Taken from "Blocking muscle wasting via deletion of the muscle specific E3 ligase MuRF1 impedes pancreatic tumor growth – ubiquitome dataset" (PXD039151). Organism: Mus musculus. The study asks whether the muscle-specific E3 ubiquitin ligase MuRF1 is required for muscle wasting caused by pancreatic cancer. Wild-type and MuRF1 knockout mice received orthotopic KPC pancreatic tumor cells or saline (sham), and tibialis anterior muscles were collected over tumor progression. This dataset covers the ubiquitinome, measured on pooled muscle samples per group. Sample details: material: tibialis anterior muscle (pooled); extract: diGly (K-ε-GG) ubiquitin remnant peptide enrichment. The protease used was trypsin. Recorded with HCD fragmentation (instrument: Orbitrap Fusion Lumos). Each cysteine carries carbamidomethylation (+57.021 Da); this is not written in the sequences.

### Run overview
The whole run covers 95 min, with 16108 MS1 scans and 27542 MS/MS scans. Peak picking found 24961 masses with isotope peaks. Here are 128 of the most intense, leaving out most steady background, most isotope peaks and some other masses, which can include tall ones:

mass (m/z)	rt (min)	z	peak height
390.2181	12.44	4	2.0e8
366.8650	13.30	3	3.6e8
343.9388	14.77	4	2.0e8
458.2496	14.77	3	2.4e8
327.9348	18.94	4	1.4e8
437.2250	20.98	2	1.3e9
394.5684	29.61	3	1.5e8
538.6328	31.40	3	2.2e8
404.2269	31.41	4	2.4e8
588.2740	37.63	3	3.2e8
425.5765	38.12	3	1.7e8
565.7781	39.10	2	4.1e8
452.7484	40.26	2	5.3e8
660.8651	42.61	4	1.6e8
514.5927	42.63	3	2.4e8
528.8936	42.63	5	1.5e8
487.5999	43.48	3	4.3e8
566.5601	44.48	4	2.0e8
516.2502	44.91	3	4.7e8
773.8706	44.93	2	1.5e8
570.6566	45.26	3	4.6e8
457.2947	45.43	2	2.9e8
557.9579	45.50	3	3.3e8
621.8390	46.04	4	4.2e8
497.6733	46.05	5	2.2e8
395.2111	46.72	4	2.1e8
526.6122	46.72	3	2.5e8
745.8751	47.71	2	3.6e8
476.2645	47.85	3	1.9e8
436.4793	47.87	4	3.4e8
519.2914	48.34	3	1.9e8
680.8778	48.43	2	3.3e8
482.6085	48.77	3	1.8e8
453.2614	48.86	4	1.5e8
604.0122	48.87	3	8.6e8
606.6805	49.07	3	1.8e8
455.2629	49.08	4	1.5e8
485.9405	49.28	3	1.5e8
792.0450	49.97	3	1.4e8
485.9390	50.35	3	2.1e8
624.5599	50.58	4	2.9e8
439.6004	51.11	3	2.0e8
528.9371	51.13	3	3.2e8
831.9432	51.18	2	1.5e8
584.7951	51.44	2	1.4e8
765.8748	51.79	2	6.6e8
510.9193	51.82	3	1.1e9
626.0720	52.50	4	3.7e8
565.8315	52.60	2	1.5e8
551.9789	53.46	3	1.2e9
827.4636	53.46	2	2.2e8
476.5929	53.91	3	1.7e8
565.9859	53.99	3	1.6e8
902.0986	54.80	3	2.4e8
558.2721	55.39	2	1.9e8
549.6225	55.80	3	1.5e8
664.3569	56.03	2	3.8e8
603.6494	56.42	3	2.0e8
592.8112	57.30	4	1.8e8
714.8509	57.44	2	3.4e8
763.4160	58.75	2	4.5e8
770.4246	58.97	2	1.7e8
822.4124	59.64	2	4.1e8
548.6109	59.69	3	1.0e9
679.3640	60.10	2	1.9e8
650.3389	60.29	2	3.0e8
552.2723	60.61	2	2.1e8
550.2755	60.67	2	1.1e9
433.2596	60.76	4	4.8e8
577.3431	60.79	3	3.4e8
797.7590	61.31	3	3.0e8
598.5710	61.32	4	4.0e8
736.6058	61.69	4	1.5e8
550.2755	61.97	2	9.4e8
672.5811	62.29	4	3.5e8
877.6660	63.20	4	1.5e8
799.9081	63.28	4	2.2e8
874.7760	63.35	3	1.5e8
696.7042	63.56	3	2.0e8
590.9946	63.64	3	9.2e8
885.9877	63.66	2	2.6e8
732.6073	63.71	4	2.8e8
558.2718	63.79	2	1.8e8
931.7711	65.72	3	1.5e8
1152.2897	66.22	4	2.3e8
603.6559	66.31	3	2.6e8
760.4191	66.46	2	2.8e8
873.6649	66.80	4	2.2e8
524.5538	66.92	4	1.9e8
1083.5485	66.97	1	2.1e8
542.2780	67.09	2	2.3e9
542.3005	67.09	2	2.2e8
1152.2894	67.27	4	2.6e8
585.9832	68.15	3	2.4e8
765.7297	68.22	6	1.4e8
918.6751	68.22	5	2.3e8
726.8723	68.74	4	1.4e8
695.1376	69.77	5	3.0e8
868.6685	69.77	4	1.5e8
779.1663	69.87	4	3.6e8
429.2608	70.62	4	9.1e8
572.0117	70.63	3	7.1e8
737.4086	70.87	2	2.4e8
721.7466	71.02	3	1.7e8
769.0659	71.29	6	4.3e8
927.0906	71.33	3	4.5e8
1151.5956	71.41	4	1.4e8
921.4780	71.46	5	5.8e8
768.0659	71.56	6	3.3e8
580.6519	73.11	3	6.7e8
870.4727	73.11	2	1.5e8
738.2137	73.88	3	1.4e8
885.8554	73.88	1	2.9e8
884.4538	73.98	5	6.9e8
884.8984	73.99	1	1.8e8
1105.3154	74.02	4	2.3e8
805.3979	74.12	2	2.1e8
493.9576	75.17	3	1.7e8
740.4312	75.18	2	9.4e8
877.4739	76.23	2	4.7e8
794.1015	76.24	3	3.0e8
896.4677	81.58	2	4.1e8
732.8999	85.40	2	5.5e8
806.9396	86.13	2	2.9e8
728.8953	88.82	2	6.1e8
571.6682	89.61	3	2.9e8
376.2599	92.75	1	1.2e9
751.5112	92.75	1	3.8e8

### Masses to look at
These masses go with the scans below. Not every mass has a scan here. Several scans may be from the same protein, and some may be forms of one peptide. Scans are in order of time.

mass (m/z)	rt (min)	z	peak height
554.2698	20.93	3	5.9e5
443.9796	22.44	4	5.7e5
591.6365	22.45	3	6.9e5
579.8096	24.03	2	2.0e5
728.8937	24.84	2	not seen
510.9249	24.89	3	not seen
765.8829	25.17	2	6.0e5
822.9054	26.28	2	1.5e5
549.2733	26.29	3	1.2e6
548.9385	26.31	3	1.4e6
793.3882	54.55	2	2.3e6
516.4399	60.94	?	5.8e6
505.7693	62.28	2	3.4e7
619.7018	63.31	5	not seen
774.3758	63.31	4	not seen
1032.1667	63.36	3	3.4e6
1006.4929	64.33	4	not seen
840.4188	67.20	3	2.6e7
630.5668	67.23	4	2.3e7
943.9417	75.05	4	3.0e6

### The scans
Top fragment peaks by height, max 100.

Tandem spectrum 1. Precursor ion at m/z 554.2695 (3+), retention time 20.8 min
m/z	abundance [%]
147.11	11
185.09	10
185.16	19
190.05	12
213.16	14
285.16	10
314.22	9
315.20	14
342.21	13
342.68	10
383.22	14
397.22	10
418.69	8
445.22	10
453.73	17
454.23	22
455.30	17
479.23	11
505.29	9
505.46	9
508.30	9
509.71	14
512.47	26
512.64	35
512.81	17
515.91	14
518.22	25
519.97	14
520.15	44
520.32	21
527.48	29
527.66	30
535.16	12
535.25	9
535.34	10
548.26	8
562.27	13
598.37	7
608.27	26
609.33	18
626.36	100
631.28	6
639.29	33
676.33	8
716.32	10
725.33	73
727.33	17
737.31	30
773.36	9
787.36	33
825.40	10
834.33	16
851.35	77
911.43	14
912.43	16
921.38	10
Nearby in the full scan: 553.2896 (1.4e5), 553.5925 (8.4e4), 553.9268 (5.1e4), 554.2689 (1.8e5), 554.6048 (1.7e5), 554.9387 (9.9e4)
Leading candidate: K[GG]VLGNPSNEEM[Oxidation]NAK
Match confidence: confident, 99%
Other possibilities: n/a
Source protein: Myosin light chain 1/3, skeletal muscle isoform (Myl1, P05977)
What each peak is: {"147.11": "y1", "285.16": "LGN internal", "314.22": "a2", "342.21": "b2", "397.22": "b7-NH3^2+", "455.30": "b3", "479.23": "y4", "509.71": "y9-NH3^2+", "518.22": "y9^2+", "548.26": "prec-H2O^3+", "598.37": "a5", "608.27": "y5", "609.33": "b5-NH3", "626.36": "b5", "737.31": "y6", "787.36": "y7-CH4SO", "834.33": "y7-NH3", "851.35": "y7"}

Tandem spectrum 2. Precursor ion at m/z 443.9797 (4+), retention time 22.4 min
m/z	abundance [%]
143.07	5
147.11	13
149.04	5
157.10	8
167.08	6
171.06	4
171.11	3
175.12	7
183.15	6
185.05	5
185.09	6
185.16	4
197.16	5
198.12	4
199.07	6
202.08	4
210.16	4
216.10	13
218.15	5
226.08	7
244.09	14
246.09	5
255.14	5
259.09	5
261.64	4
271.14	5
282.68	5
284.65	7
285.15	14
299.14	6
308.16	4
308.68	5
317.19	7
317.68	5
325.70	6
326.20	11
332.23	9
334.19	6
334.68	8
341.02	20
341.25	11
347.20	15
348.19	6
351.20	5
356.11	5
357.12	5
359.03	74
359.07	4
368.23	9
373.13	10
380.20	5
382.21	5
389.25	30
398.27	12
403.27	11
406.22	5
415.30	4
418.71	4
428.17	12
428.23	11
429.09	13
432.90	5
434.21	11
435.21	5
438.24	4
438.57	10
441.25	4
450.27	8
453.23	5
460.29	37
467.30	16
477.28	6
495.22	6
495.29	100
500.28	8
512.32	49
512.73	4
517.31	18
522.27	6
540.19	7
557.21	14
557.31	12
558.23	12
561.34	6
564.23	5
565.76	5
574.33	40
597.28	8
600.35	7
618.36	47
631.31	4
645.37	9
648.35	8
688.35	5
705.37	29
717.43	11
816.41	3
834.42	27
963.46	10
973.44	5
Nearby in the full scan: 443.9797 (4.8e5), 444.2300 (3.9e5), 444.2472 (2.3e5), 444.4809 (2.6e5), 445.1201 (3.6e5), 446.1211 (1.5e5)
Leading candidate: KVLGNPSNEEMNAK[GG]K
Match confidence: confident, 99%
Other possibilities: n/a
Source protein: Myosin light chain 1/3, skeletal muscle isoform (Myl1, P05977)
What each peak is: {"147.11": "y1", "210.16": "b2-H2O", "285.15": "LGN internal", "341.25": "b3", "373.13": "NEE internal", "382.21": "LGNP internal", "389.25": "y2", "398.27": "b4", "460.29": "y3", "495.29": "b5-NH3", "512.32": "b5", "557.31": "y4-NH3", "574.33": "y4", "688.35": "y5-NH3", "705.37": "y5", "816.41": "y6-H2O", "834.42": "y6", "963.46": "y7"}
Probable second peptide in the scan: QKGHYVGTLTAR, charge 3, m/z 444.25; its peaks: y1 175.12, y3 347.20, y5 561.34, y6 618.36, y7 717.43

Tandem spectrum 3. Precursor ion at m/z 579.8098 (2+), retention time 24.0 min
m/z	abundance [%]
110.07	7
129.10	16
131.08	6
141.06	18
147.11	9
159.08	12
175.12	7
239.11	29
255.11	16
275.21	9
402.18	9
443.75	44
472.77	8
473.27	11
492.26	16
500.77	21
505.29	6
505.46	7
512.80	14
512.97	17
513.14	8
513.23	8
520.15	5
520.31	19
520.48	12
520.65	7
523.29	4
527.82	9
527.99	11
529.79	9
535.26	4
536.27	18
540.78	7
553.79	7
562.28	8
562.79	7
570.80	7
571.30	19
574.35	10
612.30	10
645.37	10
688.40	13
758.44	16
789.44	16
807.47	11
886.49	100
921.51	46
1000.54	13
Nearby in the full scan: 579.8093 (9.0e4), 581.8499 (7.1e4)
Leading candidate: GTNPTNAEVKK
Match confidence: confident, 99%
Other possibilities: n/a
Source protein: Myosin light chain 1/3, skeletal muscle isoform (Myl1, P05977)
What each peak is: {"129.10": "y1-H2O", "131.08": "a2", "141.06": "b2-H2O", "147.11": "y1", "159.08": "b2", "255.11": "b3-H2O", "275.21": "y2", "443.75": "y8^2+", "492.26": "y9-NH3^2+", "500.77": "y9^2+", "513.23": "PTNAE internal", "570.80": "prec-H2O^2+", "574.35": "y5", "688.40": "y6", "789.44": "y7", "886.49": "y8", "1000.54": "y9"}

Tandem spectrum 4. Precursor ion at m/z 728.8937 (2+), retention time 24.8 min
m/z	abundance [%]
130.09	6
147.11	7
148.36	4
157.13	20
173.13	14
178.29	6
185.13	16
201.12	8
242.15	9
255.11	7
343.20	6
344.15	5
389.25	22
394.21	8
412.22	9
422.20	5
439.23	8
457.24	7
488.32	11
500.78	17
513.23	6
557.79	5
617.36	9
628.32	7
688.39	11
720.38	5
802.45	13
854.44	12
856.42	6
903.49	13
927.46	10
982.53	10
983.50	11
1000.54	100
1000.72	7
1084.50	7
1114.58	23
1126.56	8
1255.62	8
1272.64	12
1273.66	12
Leading candidate: ALGTNPTNAEVK[GG]K
Match confidence: confident, 99%
Other possibilities: n/a
Source protein: Myosin light chain 1/3, skeletal muscle isoform (Myl1, P05977)
What each peak is: {"130.09": "y1-NH3", "147.11": "y1", "157.13": "a2", "185.13": "b2", "242.15": "b3", "343.20": "b4", "389.25": "y2", "439.23": "b5-H2O", "457.24": "b5", "488.32": "y3", "500.78": "y8^2+", "513.23": "PTNAE internal", "557.79": "y9^2+", "617.36": "y4", "628.32": "y11-NH3^2+", "688.39": "y5", "720.38": "prec-NH3^2+", "802.45": "y6", "903.49": "y7", "982.53": "y8-H2O", "983.50": "y8-NH3", "1000.54": "y8", "1114.58": "y9", "1255.62": "y11-NH3", "1272.64": "y11"}

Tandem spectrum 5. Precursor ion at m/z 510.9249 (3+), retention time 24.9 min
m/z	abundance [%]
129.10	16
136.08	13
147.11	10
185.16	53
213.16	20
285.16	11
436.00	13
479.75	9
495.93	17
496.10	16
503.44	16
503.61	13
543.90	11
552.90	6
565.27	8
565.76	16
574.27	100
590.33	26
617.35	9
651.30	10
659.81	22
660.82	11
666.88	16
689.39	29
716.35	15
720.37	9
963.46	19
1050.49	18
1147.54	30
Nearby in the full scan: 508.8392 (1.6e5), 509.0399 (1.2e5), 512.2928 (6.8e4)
Leading candidate: VLGNPSNEEMNAKK
Match confidence: confident, 99%
Other possibilities: n/a
Source protein: Myosin light chain 1/3, skeletal muscle isoform (Myl1, P05977)
What each peak is: {"129.10": "y1-H2O", "147.11": "y1", "185.16": "a2", "213.16": "b2", "285.16": "LGN internal", "565.27": "y10-H2O^2+", "565.76": "y10-NH3^2+", "574.27": "y10^2+", "651.30": "y12-NH3^2+", "659.81": "y12^2+", "716.35": "y13^2+", "720.37": "y6", "963.46": "y8", "1050.49": "y9", "1147.54": "y10"}

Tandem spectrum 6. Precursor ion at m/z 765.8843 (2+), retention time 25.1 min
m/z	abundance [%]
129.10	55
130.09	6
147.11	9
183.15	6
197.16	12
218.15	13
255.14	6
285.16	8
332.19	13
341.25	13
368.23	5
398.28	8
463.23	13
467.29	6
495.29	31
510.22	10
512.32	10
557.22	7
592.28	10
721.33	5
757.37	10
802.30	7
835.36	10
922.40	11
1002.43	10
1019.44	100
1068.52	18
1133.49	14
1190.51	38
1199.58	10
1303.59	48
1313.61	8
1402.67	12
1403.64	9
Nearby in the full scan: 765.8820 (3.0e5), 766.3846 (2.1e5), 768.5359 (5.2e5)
Compared with scan 2, the neutral mass is about 242.14 Da lighter. Shared peaks include that scan's b3, b4, b5 and y1. Shifted by that mass: scan 2's y3 to 218.15 (y2 here), y4 to 332.19 (y3 here), y5 to 463.23 (y4 here), y6 to 592.28 (y5 here), y7 to 721.33 (y6 here).
Leading candidate: KVLGNPSNEEMNAK
Match confidence: confident, 99%
Other possibilities: n/a
Source protein: Myosin light chain 1/3, skeletal muscle isoform (Myl1, P05977)
What each peak is: {"129.10": "y1-H2O", "130.09": "y1-NH3", "147.11": "y1", "218.15": "y2", "285.16": "LGN internal", "332.19": "y3", "341.25": "b3", "398.28": "b4", "463.23": "y4", "495.29": "b5-NH3", "510.22": "y9^2+", "512.32": "b5", "557.22": "PSNEE internal", "592.28": "y5", "721.33": "y6", "757.37": "prec-NH3^2+", "835.36": "y7", "922.40": "y8", "1002.43": "y9-NH3", "1019.44": "y9", "1068.52": "b10", "1133.49": "y10", "1190.51": "y11", "1199.58": "b11", "1303.59": "y12", "1313.61": "b12", "1402.67": "y13"}

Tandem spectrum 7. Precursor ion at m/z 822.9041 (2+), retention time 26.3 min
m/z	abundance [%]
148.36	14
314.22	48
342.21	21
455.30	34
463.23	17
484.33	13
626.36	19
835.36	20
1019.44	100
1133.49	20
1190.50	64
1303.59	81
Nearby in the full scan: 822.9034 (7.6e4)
Against scan 1, the neutral mass is about 15.99 Da lighter. Shared peaks include that scan's b2, b3 and b5. Shifted by that mass: that scan's y4 to 463.23, y7 to 835.36.
Leading candidate: K[GG]VLGNPSNEEMNAK
Match confidence: probable, 90%
Other possibilities: n/a
Source protein: Myosin light chain 1/3, skeletal muscle isoform (Myl1, P05977)
What each peak is: {"314.22": "a2", "342.21": "b2", "455.30": "b3", "463.23": "y4", "626.36": "b5", "835.36": "y7", "1019.44": "y9", "1133.49": "y10", "1190.50": "y11", "1303.59": "y12"}

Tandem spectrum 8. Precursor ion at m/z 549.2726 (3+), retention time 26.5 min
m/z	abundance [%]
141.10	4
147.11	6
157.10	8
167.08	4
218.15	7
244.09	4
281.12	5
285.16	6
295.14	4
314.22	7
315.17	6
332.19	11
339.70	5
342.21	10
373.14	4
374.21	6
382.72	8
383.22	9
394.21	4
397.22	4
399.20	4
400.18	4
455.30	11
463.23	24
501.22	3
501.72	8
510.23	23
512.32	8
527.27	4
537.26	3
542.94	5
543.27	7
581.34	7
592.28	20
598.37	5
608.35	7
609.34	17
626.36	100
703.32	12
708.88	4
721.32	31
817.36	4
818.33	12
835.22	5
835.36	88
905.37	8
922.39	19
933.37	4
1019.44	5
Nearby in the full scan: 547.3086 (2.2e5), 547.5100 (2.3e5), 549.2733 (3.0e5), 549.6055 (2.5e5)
Leading candidate: K[GG]VLGNPSNEEMNAK as its M+1 isotope
Match confidence: confident, 99%
Other possibilities: n/a
Source protein: Myosin light chain 1/3, skeletal muscle isoform (Myl1, P05977)
What each peak is: {"147.11": "y1", "218.15": "y2", "244.09": "NE internal", "285.16": "LGN internal", "314.22": "a2", "315.17": "y3-NH3", "332.19": "y3", "342.21": "b2", "373.14": "NEE internal", "397.22": "b7-NH3^2+", "455.30": "b3", "463.23": "y4", "501.22": "y9-H2O^2+", "501.72": "y9-NH3^2+", "510.23": "y9^2+", "512.32": "b4", "527.27": "b9^2+", "542.94": "prec-H2O^3+", "543.27": "prec-NH3^3+", "592.28": "y5", "598.37": "a5", "608.35": "b5-H2O", "609.34": "b5-NH3", "626.36": "b5", "721.32": "y6", "817.36": "y7-H2O", "818.33": "y7-NH3", "835.36": "y7", "905.37": "y8-NH3", "922.39": "y8", "1019.44": "y9"}

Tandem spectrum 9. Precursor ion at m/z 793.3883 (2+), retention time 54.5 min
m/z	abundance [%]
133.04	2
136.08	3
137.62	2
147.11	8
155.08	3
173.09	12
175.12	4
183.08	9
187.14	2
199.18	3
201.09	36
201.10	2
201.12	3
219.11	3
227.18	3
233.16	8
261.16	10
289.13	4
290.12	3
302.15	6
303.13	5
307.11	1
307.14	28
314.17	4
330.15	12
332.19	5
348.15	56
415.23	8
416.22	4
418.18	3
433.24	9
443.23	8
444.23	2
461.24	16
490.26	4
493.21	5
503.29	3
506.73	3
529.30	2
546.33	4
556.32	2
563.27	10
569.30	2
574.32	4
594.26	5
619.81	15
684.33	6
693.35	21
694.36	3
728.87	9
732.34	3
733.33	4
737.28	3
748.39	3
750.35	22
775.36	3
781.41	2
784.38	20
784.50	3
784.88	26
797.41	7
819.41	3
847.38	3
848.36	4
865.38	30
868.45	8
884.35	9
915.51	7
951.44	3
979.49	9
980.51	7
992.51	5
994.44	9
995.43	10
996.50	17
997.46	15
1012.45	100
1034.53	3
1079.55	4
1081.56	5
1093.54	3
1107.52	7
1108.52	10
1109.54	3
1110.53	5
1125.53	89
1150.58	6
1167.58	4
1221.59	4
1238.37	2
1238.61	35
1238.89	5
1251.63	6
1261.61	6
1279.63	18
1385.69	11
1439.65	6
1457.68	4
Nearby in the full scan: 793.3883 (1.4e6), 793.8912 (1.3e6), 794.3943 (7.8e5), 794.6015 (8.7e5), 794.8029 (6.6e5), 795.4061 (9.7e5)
Leading candidate: EAFLLFDRTGECK
Match confidence: confident, 99%
Other possibilities: n/a
Source protein: Myosin light chain 1/3, skeletal muscle isoform (Myl1, P05977)
What each peak is: {"133.04": "imm. C(cam)", "147.11": "y1", "173.09": "a2", "183.08": "b2-H2O", "199.18": "LL-CO internal", "201.09": "b2", "219.11": "AF internal", "227.18": "LL internal", "233.16": "FL-CO internal", "261.16": "FL internal", "289.13": "y2-H2O", "290.12": "y2-NH3", "307.14": "y2", "330.15": "b3-H2O", "332.19": "AFL internal", "348.15": "b3", "418.18": "y3-H2O", "433.24": "a4", "443.23": "b4-H2O", "461.24": "b4", "493.21": "y4", "506.73": "y8^2+", "546.33": "a5", "556.32": "b5-H2O", "563.27": "y9^2+", "574.32": "b5", "594.26": "y5", "619.81": "y10^2+", "684.33": "y11-H2O^2+", "693.35": "y11^2+", "728.87": "y12^2+", "732.34": "y6-H2O", "733.33": "y6-NH3", "750.35": "y6", "784.38": "prec-H2O^2+", "784.88": "prec-NH3^2+", "847.38": "y7-H2O", "848.36": "y7-NH3", "865.38": "y7", "992.51": "b8", "994.44": "y8-H2O", "995.43": "y8-NH3", "1012.45": "y8", "1107.52": "y9-H2O", "1108.52": "y9-NH3", "1125.53": "y9", "1150.58": "b10", "1221.59": "y10-NH3", "1238.61": "y10", "1251.63": "a11", "1261.61": "b11-H2O", "1279.63": "b11", "1385.69": "y11", "1439.65": "b12"}

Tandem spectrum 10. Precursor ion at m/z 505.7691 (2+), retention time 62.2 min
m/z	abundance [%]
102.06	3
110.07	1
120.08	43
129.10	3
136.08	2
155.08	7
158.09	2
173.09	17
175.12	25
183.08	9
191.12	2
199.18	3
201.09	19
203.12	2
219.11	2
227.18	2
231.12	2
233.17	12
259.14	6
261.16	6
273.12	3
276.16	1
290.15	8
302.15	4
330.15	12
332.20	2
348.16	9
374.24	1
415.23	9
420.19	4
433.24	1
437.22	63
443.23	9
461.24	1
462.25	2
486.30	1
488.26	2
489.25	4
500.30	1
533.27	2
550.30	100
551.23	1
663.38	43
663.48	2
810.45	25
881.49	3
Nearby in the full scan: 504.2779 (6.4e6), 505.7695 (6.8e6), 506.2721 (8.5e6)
Relative to scan 9, the neutral mass is about 575.24 Da lighter. Recurring here: scan 9's b2, b3 and b4. Moved by the same mass: that scan's y6 to 175.12 (y1 here), y7 to 290.15 (y2 here), y8 to 437.22 (y3 here), y9 to 550.30 (y4 here), y10 to 663.38 (y5 here).
Leading candidate: EAFLLFDR
Match confidence: confident, 99%
Other possibilities: n/a
Source protein: Myosin light chain 1/3, skeletal muscle isoform (Myl1, P05977) (or a close relative)
What each peak is: {"102.06": "a1", "120.08": "imm. F", "158.09": "y1-NH3", "173.09": "a2", "175.12": "y1", "183.08": "b2-H2O", "191.12": "AF-CO internal", "199.18": "LL-CO internal", "201.09": "b2", "219.11": "AF internal", "227.18": "LL internal", "233.17": "FL-CO internal", "261.16": "FL internal", "273.12": "y2-NH3", "290.15": "y2", "330.15": "b3-H2O", "332.20": "y5^2+", "348.16": "b3", "374.24": "FLL internal", "420.19": "y3-NH3", "433.24": "a4", "437.22": "y3", "443.23": "b4-H2O", "461.24": "b4", "533.27": "y4-NH3", "550.30": "y4", "663.38": "y5", "810.45": "y6", "881.49": "y7"}

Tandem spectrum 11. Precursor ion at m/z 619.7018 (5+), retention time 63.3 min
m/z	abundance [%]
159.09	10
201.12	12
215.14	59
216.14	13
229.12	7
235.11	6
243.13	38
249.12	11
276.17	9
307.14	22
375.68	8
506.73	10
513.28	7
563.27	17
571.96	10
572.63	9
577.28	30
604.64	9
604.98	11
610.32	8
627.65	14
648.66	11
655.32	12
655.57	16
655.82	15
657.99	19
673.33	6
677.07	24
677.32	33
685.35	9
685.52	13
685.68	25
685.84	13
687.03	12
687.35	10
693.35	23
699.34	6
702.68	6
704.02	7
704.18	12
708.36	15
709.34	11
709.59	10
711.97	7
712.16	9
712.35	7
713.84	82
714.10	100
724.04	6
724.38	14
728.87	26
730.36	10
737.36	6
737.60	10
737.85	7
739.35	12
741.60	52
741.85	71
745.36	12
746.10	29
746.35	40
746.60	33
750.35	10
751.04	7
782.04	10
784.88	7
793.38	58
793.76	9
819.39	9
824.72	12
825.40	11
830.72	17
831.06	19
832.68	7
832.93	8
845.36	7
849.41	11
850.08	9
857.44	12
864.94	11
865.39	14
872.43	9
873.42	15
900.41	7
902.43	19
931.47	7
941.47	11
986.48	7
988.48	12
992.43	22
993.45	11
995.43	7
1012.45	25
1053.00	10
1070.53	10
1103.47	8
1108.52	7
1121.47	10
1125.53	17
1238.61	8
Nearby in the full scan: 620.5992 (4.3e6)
Relative to scan 9, the neutral mass is about 1508.71 Da heavier. The peaks in common include scan 9's y7, y8, y8^2+, y9, y9^2+, y10, y11^2+ and y12^2+.
Leading candidate: IEFSKEQQEDFKEAFLLFDRTGECK
Match confidence: confident, 99%
Other possibilities: n/a
Source protein: Myosin light chain 1/3, skeletal muscle isoform (Myl1, P05977)
What each peak is: {"215.14": "a2", "243.13": "b2", "307.14": "y2", "375.68": "y6^2+", "506.73": "y8^2+", "563.27": "y9^2+", "571.96": "y14^3+", "693.35": "y11^2+", "728.87": "y12^2+", "746.35": "b12-H2O^2+", "750.35": "y6", "784.88": "y13-NH3^2+", "793.38": "y13^2+", "830.72": "y20^3+", "857.44": "y14^2+", "865.39": "y7", "873.42": "y21^3+", "902.43": "y22^3+", "988.48": "y16^2+", "995.43": "y8-NH3", "1012.45": "y8", "1053.00": "y17^2+", "1108.52": "y9-NH3", "1125.53": "y9", "1238.61": "y10"}

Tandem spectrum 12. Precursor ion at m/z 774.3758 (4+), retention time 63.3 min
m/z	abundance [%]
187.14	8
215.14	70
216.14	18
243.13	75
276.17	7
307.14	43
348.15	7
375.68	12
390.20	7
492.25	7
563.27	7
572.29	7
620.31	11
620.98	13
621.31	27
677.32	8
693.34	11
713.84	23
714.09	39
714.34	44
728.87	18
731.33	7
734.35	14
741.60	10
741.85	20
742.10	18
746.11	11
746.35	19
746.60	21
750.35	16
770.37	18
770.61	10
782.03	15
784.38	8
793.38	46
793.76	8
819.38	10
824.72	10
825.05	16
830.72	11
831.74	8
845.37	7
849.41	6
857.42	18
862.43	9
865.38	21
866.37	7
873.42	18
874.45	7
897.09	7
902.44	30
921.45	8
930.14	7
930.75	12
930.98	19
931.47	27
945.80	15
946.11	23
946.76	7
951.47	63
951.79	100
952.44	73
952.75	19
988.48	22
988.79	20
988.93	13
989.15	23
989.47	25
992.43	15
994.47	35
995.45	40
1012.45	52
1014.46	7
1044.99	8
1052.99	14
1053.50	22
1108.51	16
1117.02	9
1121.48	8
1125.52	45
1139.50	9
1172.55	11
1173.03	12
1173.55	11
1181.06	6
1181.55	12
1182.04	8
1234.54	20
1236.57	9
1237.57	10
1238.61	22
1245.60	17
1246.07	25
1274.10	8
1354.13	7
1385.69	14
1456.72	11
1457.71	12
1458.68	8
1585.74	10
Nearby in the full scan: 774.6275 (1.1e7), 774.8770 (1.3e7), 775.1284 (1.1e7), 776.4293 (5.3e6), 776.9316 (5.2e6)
The same neutral mass as scan 11, at another charge and at about the same time. The peaks in common include scan 11's y12^2+, y13^2+, y14^2+, y16^2+, y17^2+, y20^3+, y21^3+ and y22^3+.
Leading candidate: IEFSKEQQEDFKEAFLLFDRTGECK
Match confidence: confident, 99%
Other possibilities: n/a
Source protein: Myosin light chain 1/3, skeletal muscle isoform (Myl1, P05977)
What each peak is: {"215.14": "a2", "216.14": "SK internal", "243.13": "b2", "276.17": "FK internal", "307.14": "y2", "348.15": "EAF internal", "375.68": "y6^2+", "390.20": "b3", "492.25": "EFSK internal", "563.27": "y9^2+", "620.98": "y15^3+", "621.31": "y15^3+ 13C", "693.34": "y11^2+", "728.87": "y12^2+", "746.11": "y24^4+", "746.35": "b12-H2O^2+", "750.35": "y6", "784.38": "y13-H2O^2+", "793.38": "y13^2+", "830.72": "y20^3+", "857.42": "y14^2+", "862.43": "b7", "865.38": "y7", "873.42": "y21^3+", "902.44": "y22^3+", "930.14": "b23^3+", "930.98": "y15^2+", "951.47": "y23^3+", "988.48": "y16^2+", "994.47": "y24^3+", "1012.45": "y8", "1052.99": "y17^2+", "1108.51": "y9-NH3", "1117.02": "y18^2+", "1125.52": "y9", "1172.55": "y19-NH3^2+", "1181.06": "y19^2+", "1181.55": "y19^2+ 13C", "1234.54": "b10", "1236.57": "y20-H2O^2+", "1238.61": "y10", "1245.60": "y20^2+", "1385.69": "y11", "1456.72": "y12", "1585.74": "y13"}

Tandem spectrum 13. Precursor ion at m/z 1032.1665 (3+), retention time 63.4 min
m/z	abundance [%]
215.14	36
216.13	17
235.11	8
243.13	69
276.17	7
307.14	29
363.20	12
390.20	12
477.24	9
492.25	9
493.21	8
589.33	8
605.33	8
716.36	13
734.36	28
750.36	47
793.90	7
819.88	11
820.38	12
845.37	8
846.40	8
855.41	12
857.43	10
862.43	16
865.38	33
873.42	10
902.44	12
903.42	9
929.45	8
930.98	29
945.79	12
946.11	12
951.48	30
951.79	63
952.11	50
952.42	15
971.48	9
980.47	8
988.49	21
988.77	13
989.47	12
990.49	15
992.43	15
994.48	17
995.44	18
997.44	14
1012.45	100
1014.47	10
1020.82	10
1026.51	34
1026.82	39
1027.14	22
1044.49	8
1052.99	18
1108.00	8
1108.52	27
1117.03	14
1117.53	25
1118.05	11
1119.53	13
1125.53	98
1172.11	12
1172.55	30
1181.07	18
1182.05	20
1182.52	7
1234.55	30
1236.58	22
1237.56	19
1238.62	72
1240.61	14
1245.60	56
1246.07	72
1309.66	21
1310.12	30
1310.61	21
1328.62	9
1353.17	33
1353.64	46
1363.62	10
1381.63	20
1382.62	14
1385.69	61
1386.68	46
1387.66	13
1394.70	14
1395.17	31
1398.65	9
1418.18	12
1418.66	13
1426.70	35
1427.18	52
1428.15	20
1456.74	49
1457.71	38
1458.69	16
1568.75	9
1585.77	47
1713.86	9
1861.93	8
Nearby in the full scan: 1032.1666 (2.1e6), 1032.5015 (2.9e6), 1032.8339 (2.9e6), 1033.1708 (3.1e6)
Same neutral mass as scan 12, at another charge and at about the same time. Recurring here: scan 12's y14^2+, y15^2+, y16^2+, y17^2+, y18^2+, y19^2+, y20^2+ and y22^3+.
Leading candidate: IEFSKEQQEDFKEAFLLFDRTGECK
Match confidence: confident, 99%
Other possibilities: n/a
Source protein: Myosin light chain 1/3, skeletal muscle isoform (Myl1, P05977)
What each peak is: {"215.14": "a2", "216.13": "SK internal", "235.11": "FS internal", "243.13": "b2", "276.17": "FK internal", "307.14": "y2", "363.20": "FSK internal", "390.20": "b3", "477.24": "b4", "492.25": "EFSK internal", "493.21": "y4", "605.33": "b5", "716.36": "b6-H2O", "734.36": "b6", "750.36": "y6", "819.88": "b13^2+", "820.38": "b13^2+ 13C", "846.40": "b14-H2O^2+", "855.41": "b14^2+", "857.43": "y14^2+", "862.43": "b7", "865.38": "y7", "902.44": "y22^3+", "930.98": "y15^2+", "988.49": "y16^2+", "990.49": "b8", "995.44": "y8-NH3", "1012.45": "y8", "1026.51": "prec-NH3^3+", "1044.49": "y17-NH3^2+", "1052.99": "y17^2+", "1108.52": "y9-NH3", "1117.03": "y18^2+", "1117.53": "y18^2+ 13C", "1119.53": "b9", "1125.53": "y9", "1172.55": "y19-NH3^2+", "1181.07": "y19^2+", "1234.55": "b10", "1236.58": "y20-H2O^2+", "1238.62": "y10", "1245.60": "y20^2+", "1309.66": "y21^2+", "1353.17": "y22^2+", "1353.64": "a11", "1363.62": "b11-H2O", "1381.63": "b11", "1385.69": "y11", "1394.70": "b23^2+", "1418.18": "y23-NH3^2+", "1426.70": "y23^2+", "1456.74": "y12", "1568.75": "y13-NH3", "1585.77": "y13", "1713.86": "y14"}

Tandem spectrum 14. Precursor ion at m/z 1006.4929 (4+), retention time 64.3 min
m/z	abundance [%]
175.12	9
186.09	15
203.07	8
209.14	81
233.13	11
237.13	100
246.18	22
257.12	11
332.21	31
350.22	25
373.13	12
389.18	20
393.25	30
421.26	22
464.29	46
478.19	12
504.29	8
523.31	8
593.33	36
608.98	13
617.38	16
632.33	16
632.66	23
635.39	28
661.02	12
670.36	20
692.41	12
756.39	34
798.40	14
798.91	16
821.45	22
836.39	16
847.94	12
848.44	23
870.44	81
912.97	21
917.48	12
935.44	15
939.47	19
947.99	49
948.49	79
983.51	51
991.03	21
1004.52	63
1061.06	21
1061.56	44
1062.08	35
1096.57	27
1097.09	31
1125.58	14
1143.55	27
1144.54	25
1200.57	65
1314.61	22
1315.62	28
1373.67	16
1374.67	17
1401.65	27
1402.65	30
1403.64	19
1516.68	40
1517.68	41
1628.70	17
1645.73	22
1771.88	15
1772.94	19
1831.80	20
Leading candidate: HVLATLGEKMKEEEVEALLAGQEDSNGCINYEAFVK as its M+1 isotope
Match confidence: probable, 90%
Other possibilities: HVLATLGEKMKEEEVEALLAGQEDSN[Deamidated]GCINYEAFVK (unlikely, 5%)
Source protein: Myosin light chain 1/3, skeletal muscle isoform (Myl1, P05977)
What each peak is for the first candidate: {"186.09": "GQ internal", "203.07": "DS internal", "209.14": "a2", "237.13": "b2", "246.18": "y2", "257.12": "AGQ internal", "332.21": "b3-H2O", "350.22": "b3", "373.13": "QED internal", "389.18": "EKM internal", "393.25": "y3", "421.26": "b4", "464.29": "y4", "478.19": "NYEA internal", "504.29": "b5-H2O", "593.33": "y5", "617.38": "b6-H2O", "632.33": "b17^3+", "632.66": "b17^3+ 13C", "635.39": "b6", "692.41": "b7", "756.39": "y6", "798.40": "b14^2+", "821.45": "b8", "847.94": "b15^2+", "848.44": "b15^2+ 13C", "870.44": "y7", "939.47": "b17-NH3^2+", "947.99": "b17^2+", "948.49": "b17^2+ 13C", "983.51": "y8", "1004.52": "b18^2+", "1061.06": "b19^2+", "1061.56": "b19^2+ 13C", "1143.55": "y9", "1200.57": "y10", "1314.61": "y11", "1315.62": "y11 13C", "1401.65": "y12", "1402.65": "y12 13C", "1516.68": "y13", "1517.68": "y13 13C", "1628.70": "y14-NH3", "1645.73": "y14"}

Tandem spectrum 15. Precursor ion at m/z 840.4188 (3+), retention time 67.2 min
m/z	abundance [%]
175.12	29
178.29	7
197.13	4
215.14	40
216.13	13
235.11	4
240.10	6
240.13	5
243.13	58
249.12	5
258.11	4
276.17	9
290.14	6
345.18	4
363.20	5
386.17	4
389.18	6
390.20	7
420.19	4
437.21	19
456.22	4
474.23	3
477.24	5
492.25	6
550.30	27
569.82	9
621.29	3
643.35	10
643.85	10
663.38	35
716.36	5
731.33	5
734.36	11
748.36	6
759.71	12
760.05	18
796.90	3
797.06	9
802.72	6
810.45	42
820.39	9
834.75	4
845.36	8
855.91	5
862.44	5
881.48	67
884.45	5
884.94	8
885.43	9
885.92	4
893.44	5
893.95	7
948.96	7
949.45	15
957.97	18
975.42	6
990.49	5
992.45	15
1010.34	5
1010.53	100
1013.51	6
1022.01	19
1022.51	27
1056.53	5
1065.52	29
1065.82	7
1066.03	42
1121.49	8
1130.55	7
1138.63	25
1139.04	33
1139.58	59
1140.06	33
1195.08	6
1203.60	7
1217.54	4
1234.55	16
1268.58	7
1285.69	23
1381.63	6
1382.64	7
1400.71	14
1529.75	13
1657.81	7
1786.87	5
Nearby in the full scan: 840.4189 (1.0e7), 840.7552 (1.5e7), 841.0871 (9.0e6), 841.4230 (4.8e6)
Relative to scan 11, the neutral mass is about 575.24 Da lighter. Shared peaks include scan 11's b2. Shifted by that mass: scan 11's y6 to 175.12 (y1 here), y7 to 290.14 (y2 here), y8 to 437.21 (y3 here), y9 to 550.30 (y4 here), y10 to 663.38 (y5 here).
Leading candidate: IEFSKEQQEDFKEAFLLFDR
Match confidence: confident, 99%
Other possibilities: n/a
Source protein: Myosin light chain 1/3, skeletal muscle isoform (Myl1, P05977)
What each peak is: {"175.12": "y1", "215.14": "a2", "216.13": "SK internal", "235.11": "FS internal", "240.10": "EQ-H2O internal", "243.13": "b2", "258.11": "EQ internal", "276.17": "FK internal", "290.14": "y2", "363.20": "FSK internal", "386.17": "EQQ internal", "390.20": "b3", "420.19": "y3-NH3", "437.21": "y3", "477.24": "b4", "550.30": "y4", "569.82": "y9^2+", "643.35": "y10^2+", "643.85": "y10^2+ 13C", "663.38": "y5", "716.36": "b6-H2O", "734.36": "b6", "759.71": "y18^3+", "760.05": "y18^3+ 13C", "802.72": "y19^3+", "810.45": "y6", "834.75": "prec-NH3^3+", "862.44": "b7", "881.48": "y7", "884.45": "y14-H2O^2+", "884.94": "y14-NH3^2+", "893.44": "y14^2+", "893.95": "y14^2+ 13C", "948.96": "y15-H2O^2+", "949.45": "y15-NH3^2+", "957.97": "y15^2+", "990.49": "b8", "1010.53": "y8", "1013.51": "y16-NH3^2+", "1022.01": "y16^2+", "1022.51": "y16^2+ 13C", "1056.53": "y17-H2O^2+", "1065.52": "y17^2+", "1130.55": "y18-NH3^2+", "1138.63": "y9", "1195.08": "y19-NH3^2+", "1203.60": "y19^2+", "1217.54": "b10-NH3", "1234.55": "b10", "1285.69": "y10", "1381.63": "b11", "1400.71": "y11", "1529.75": "y12", "1657.81": "y13"}

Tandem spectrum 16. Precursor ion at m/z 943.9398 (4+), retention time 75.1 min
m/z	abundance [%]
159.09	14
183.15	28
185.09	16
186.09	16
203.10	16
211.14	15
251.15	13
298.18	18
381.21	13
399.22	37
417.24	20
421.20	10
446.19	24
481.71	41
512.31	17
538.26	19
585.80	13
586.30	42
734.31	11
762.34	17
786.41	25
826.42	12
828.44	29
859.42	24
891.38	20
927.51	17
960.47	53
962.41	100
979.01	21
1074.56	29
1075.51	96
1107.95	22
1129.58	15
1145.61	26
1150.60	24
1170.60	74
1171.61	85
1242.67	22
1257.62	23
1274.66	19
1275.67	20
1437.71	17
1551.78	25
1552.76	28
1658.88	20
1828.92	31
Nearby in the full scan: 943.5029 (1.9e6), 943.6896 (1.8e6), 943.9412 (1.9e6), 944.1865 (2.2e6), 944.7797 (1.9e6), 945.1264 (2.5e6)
Leading candidate: M[Oxidation]KEEEVEALLAGQEDSNGCINYEAFVK[GG]HIMSV as its M+2 isotope
Match confidence: likely, 65%
Other possibilities: M[Oxidation]KEEEVEALLAGQEDSN[Deamidated]GCINYEAFVK[GG]HIMSV as its M+1 isotope (unlikely, 15%); M[Oxidation]KEEEVEALLAGQEDSNGCIN[Deamidated]YEAFVK[GG]HIMSV as its M+1 isotope (unlikely, 5%)
Source protein: Myosin light chain 1/3, skeletal muscle isoform (Myl1, P05977)
What each peak is for the first candidate: {"186.09": "GQ internal", "251.15": "HI internal", "446.19": "b7^2+", "481.71": "b8^2+", "538.26": "b9^2+", "586.30": "y5", "762.34": "b6", "828.44": "y6", "891.38": "b7", "927.51": "y7", "962.41": "b8", "1074.56": "y8", "1075.51": "b9", "1145.61": "y9", "1257.62": "y10-NH3", "1274.66": "y10", "1275.67": "y10 13C", "1437.71": "y11", "1551.78": "y12"}

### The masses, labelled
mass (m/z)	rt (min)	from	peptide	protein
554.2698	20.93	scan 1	K[GG]VLGNPSNEEM[Oxidation]NAK	Myl1
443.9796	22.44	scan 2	KVLGNPSNEEMNAK[GG]K	Myl1
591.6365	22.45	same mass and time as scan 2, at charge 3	KVLGNPSNEEMNAK[GG]K	Myl1
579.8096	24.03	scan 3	GTNPTNAEVKK	Myl1
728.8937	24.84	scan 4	ALGTNPTNAEVK[GG]K	Myl1
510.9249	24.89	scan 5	VLGNPSNEEMNAKK	Myl1
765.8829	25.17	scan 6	KVLGNPSNEEMNAK	Myl1
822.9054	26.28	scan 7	K[GG]VLGNPSNEEMNAK	Myl1
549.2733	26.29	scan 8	K[GG]VLGNPSNEEMNAK as its M+1 isotope	Myl1
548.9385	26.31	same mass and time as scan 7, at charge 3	K[GG]VLGNPSNEEMNAK	Myl1
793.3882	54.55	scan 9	EAFLLFDRTGECK	Myl1
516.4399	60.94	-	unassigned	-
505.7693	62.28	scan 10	EAFLLFDR	Myl1 (or a close relative)
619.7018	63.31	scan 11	IEFSKEQQEDFKEAFLLFDRTGECK	Myl1
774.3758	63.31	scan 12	IEFSKEQQEDFKEAFLLFDRTGECK	Myl1
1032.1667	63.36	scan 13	IEFSKEQQEDFKEAFLLFDRTGECK	Myl1
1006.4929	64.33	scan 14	HVLATLGEKMKEEEVEALLAGQEDSNGCINYEAFVK as its M+1 isotope	Myl1
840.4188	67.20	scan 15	IEFSKEQQEDFKEAFLLFDR	Myl1
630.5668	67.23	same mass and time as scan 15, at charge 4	IEFSKEQQEDFKEAFLLFDR	Myl1
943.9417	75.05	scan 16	M[Oxidation]KEEEVEALLAGQEDSNGCINYEAFVK[GG]HIMSV as its M+2 isotope (uncertain)	Myl1

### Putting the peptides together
- Scans 1, 2, 3, 4, 5, 6, 7, 8, 9, 10, 11, 12, 13, 14, 15 and 16: 11 peptides of Myosin light chain 1/3, skeletal muscle isoform (Myl1, P05977). These scans cover residues 39-63, 75-101 and 148-188 of its 188 residues. 1 of the peptides could also come from a close relative.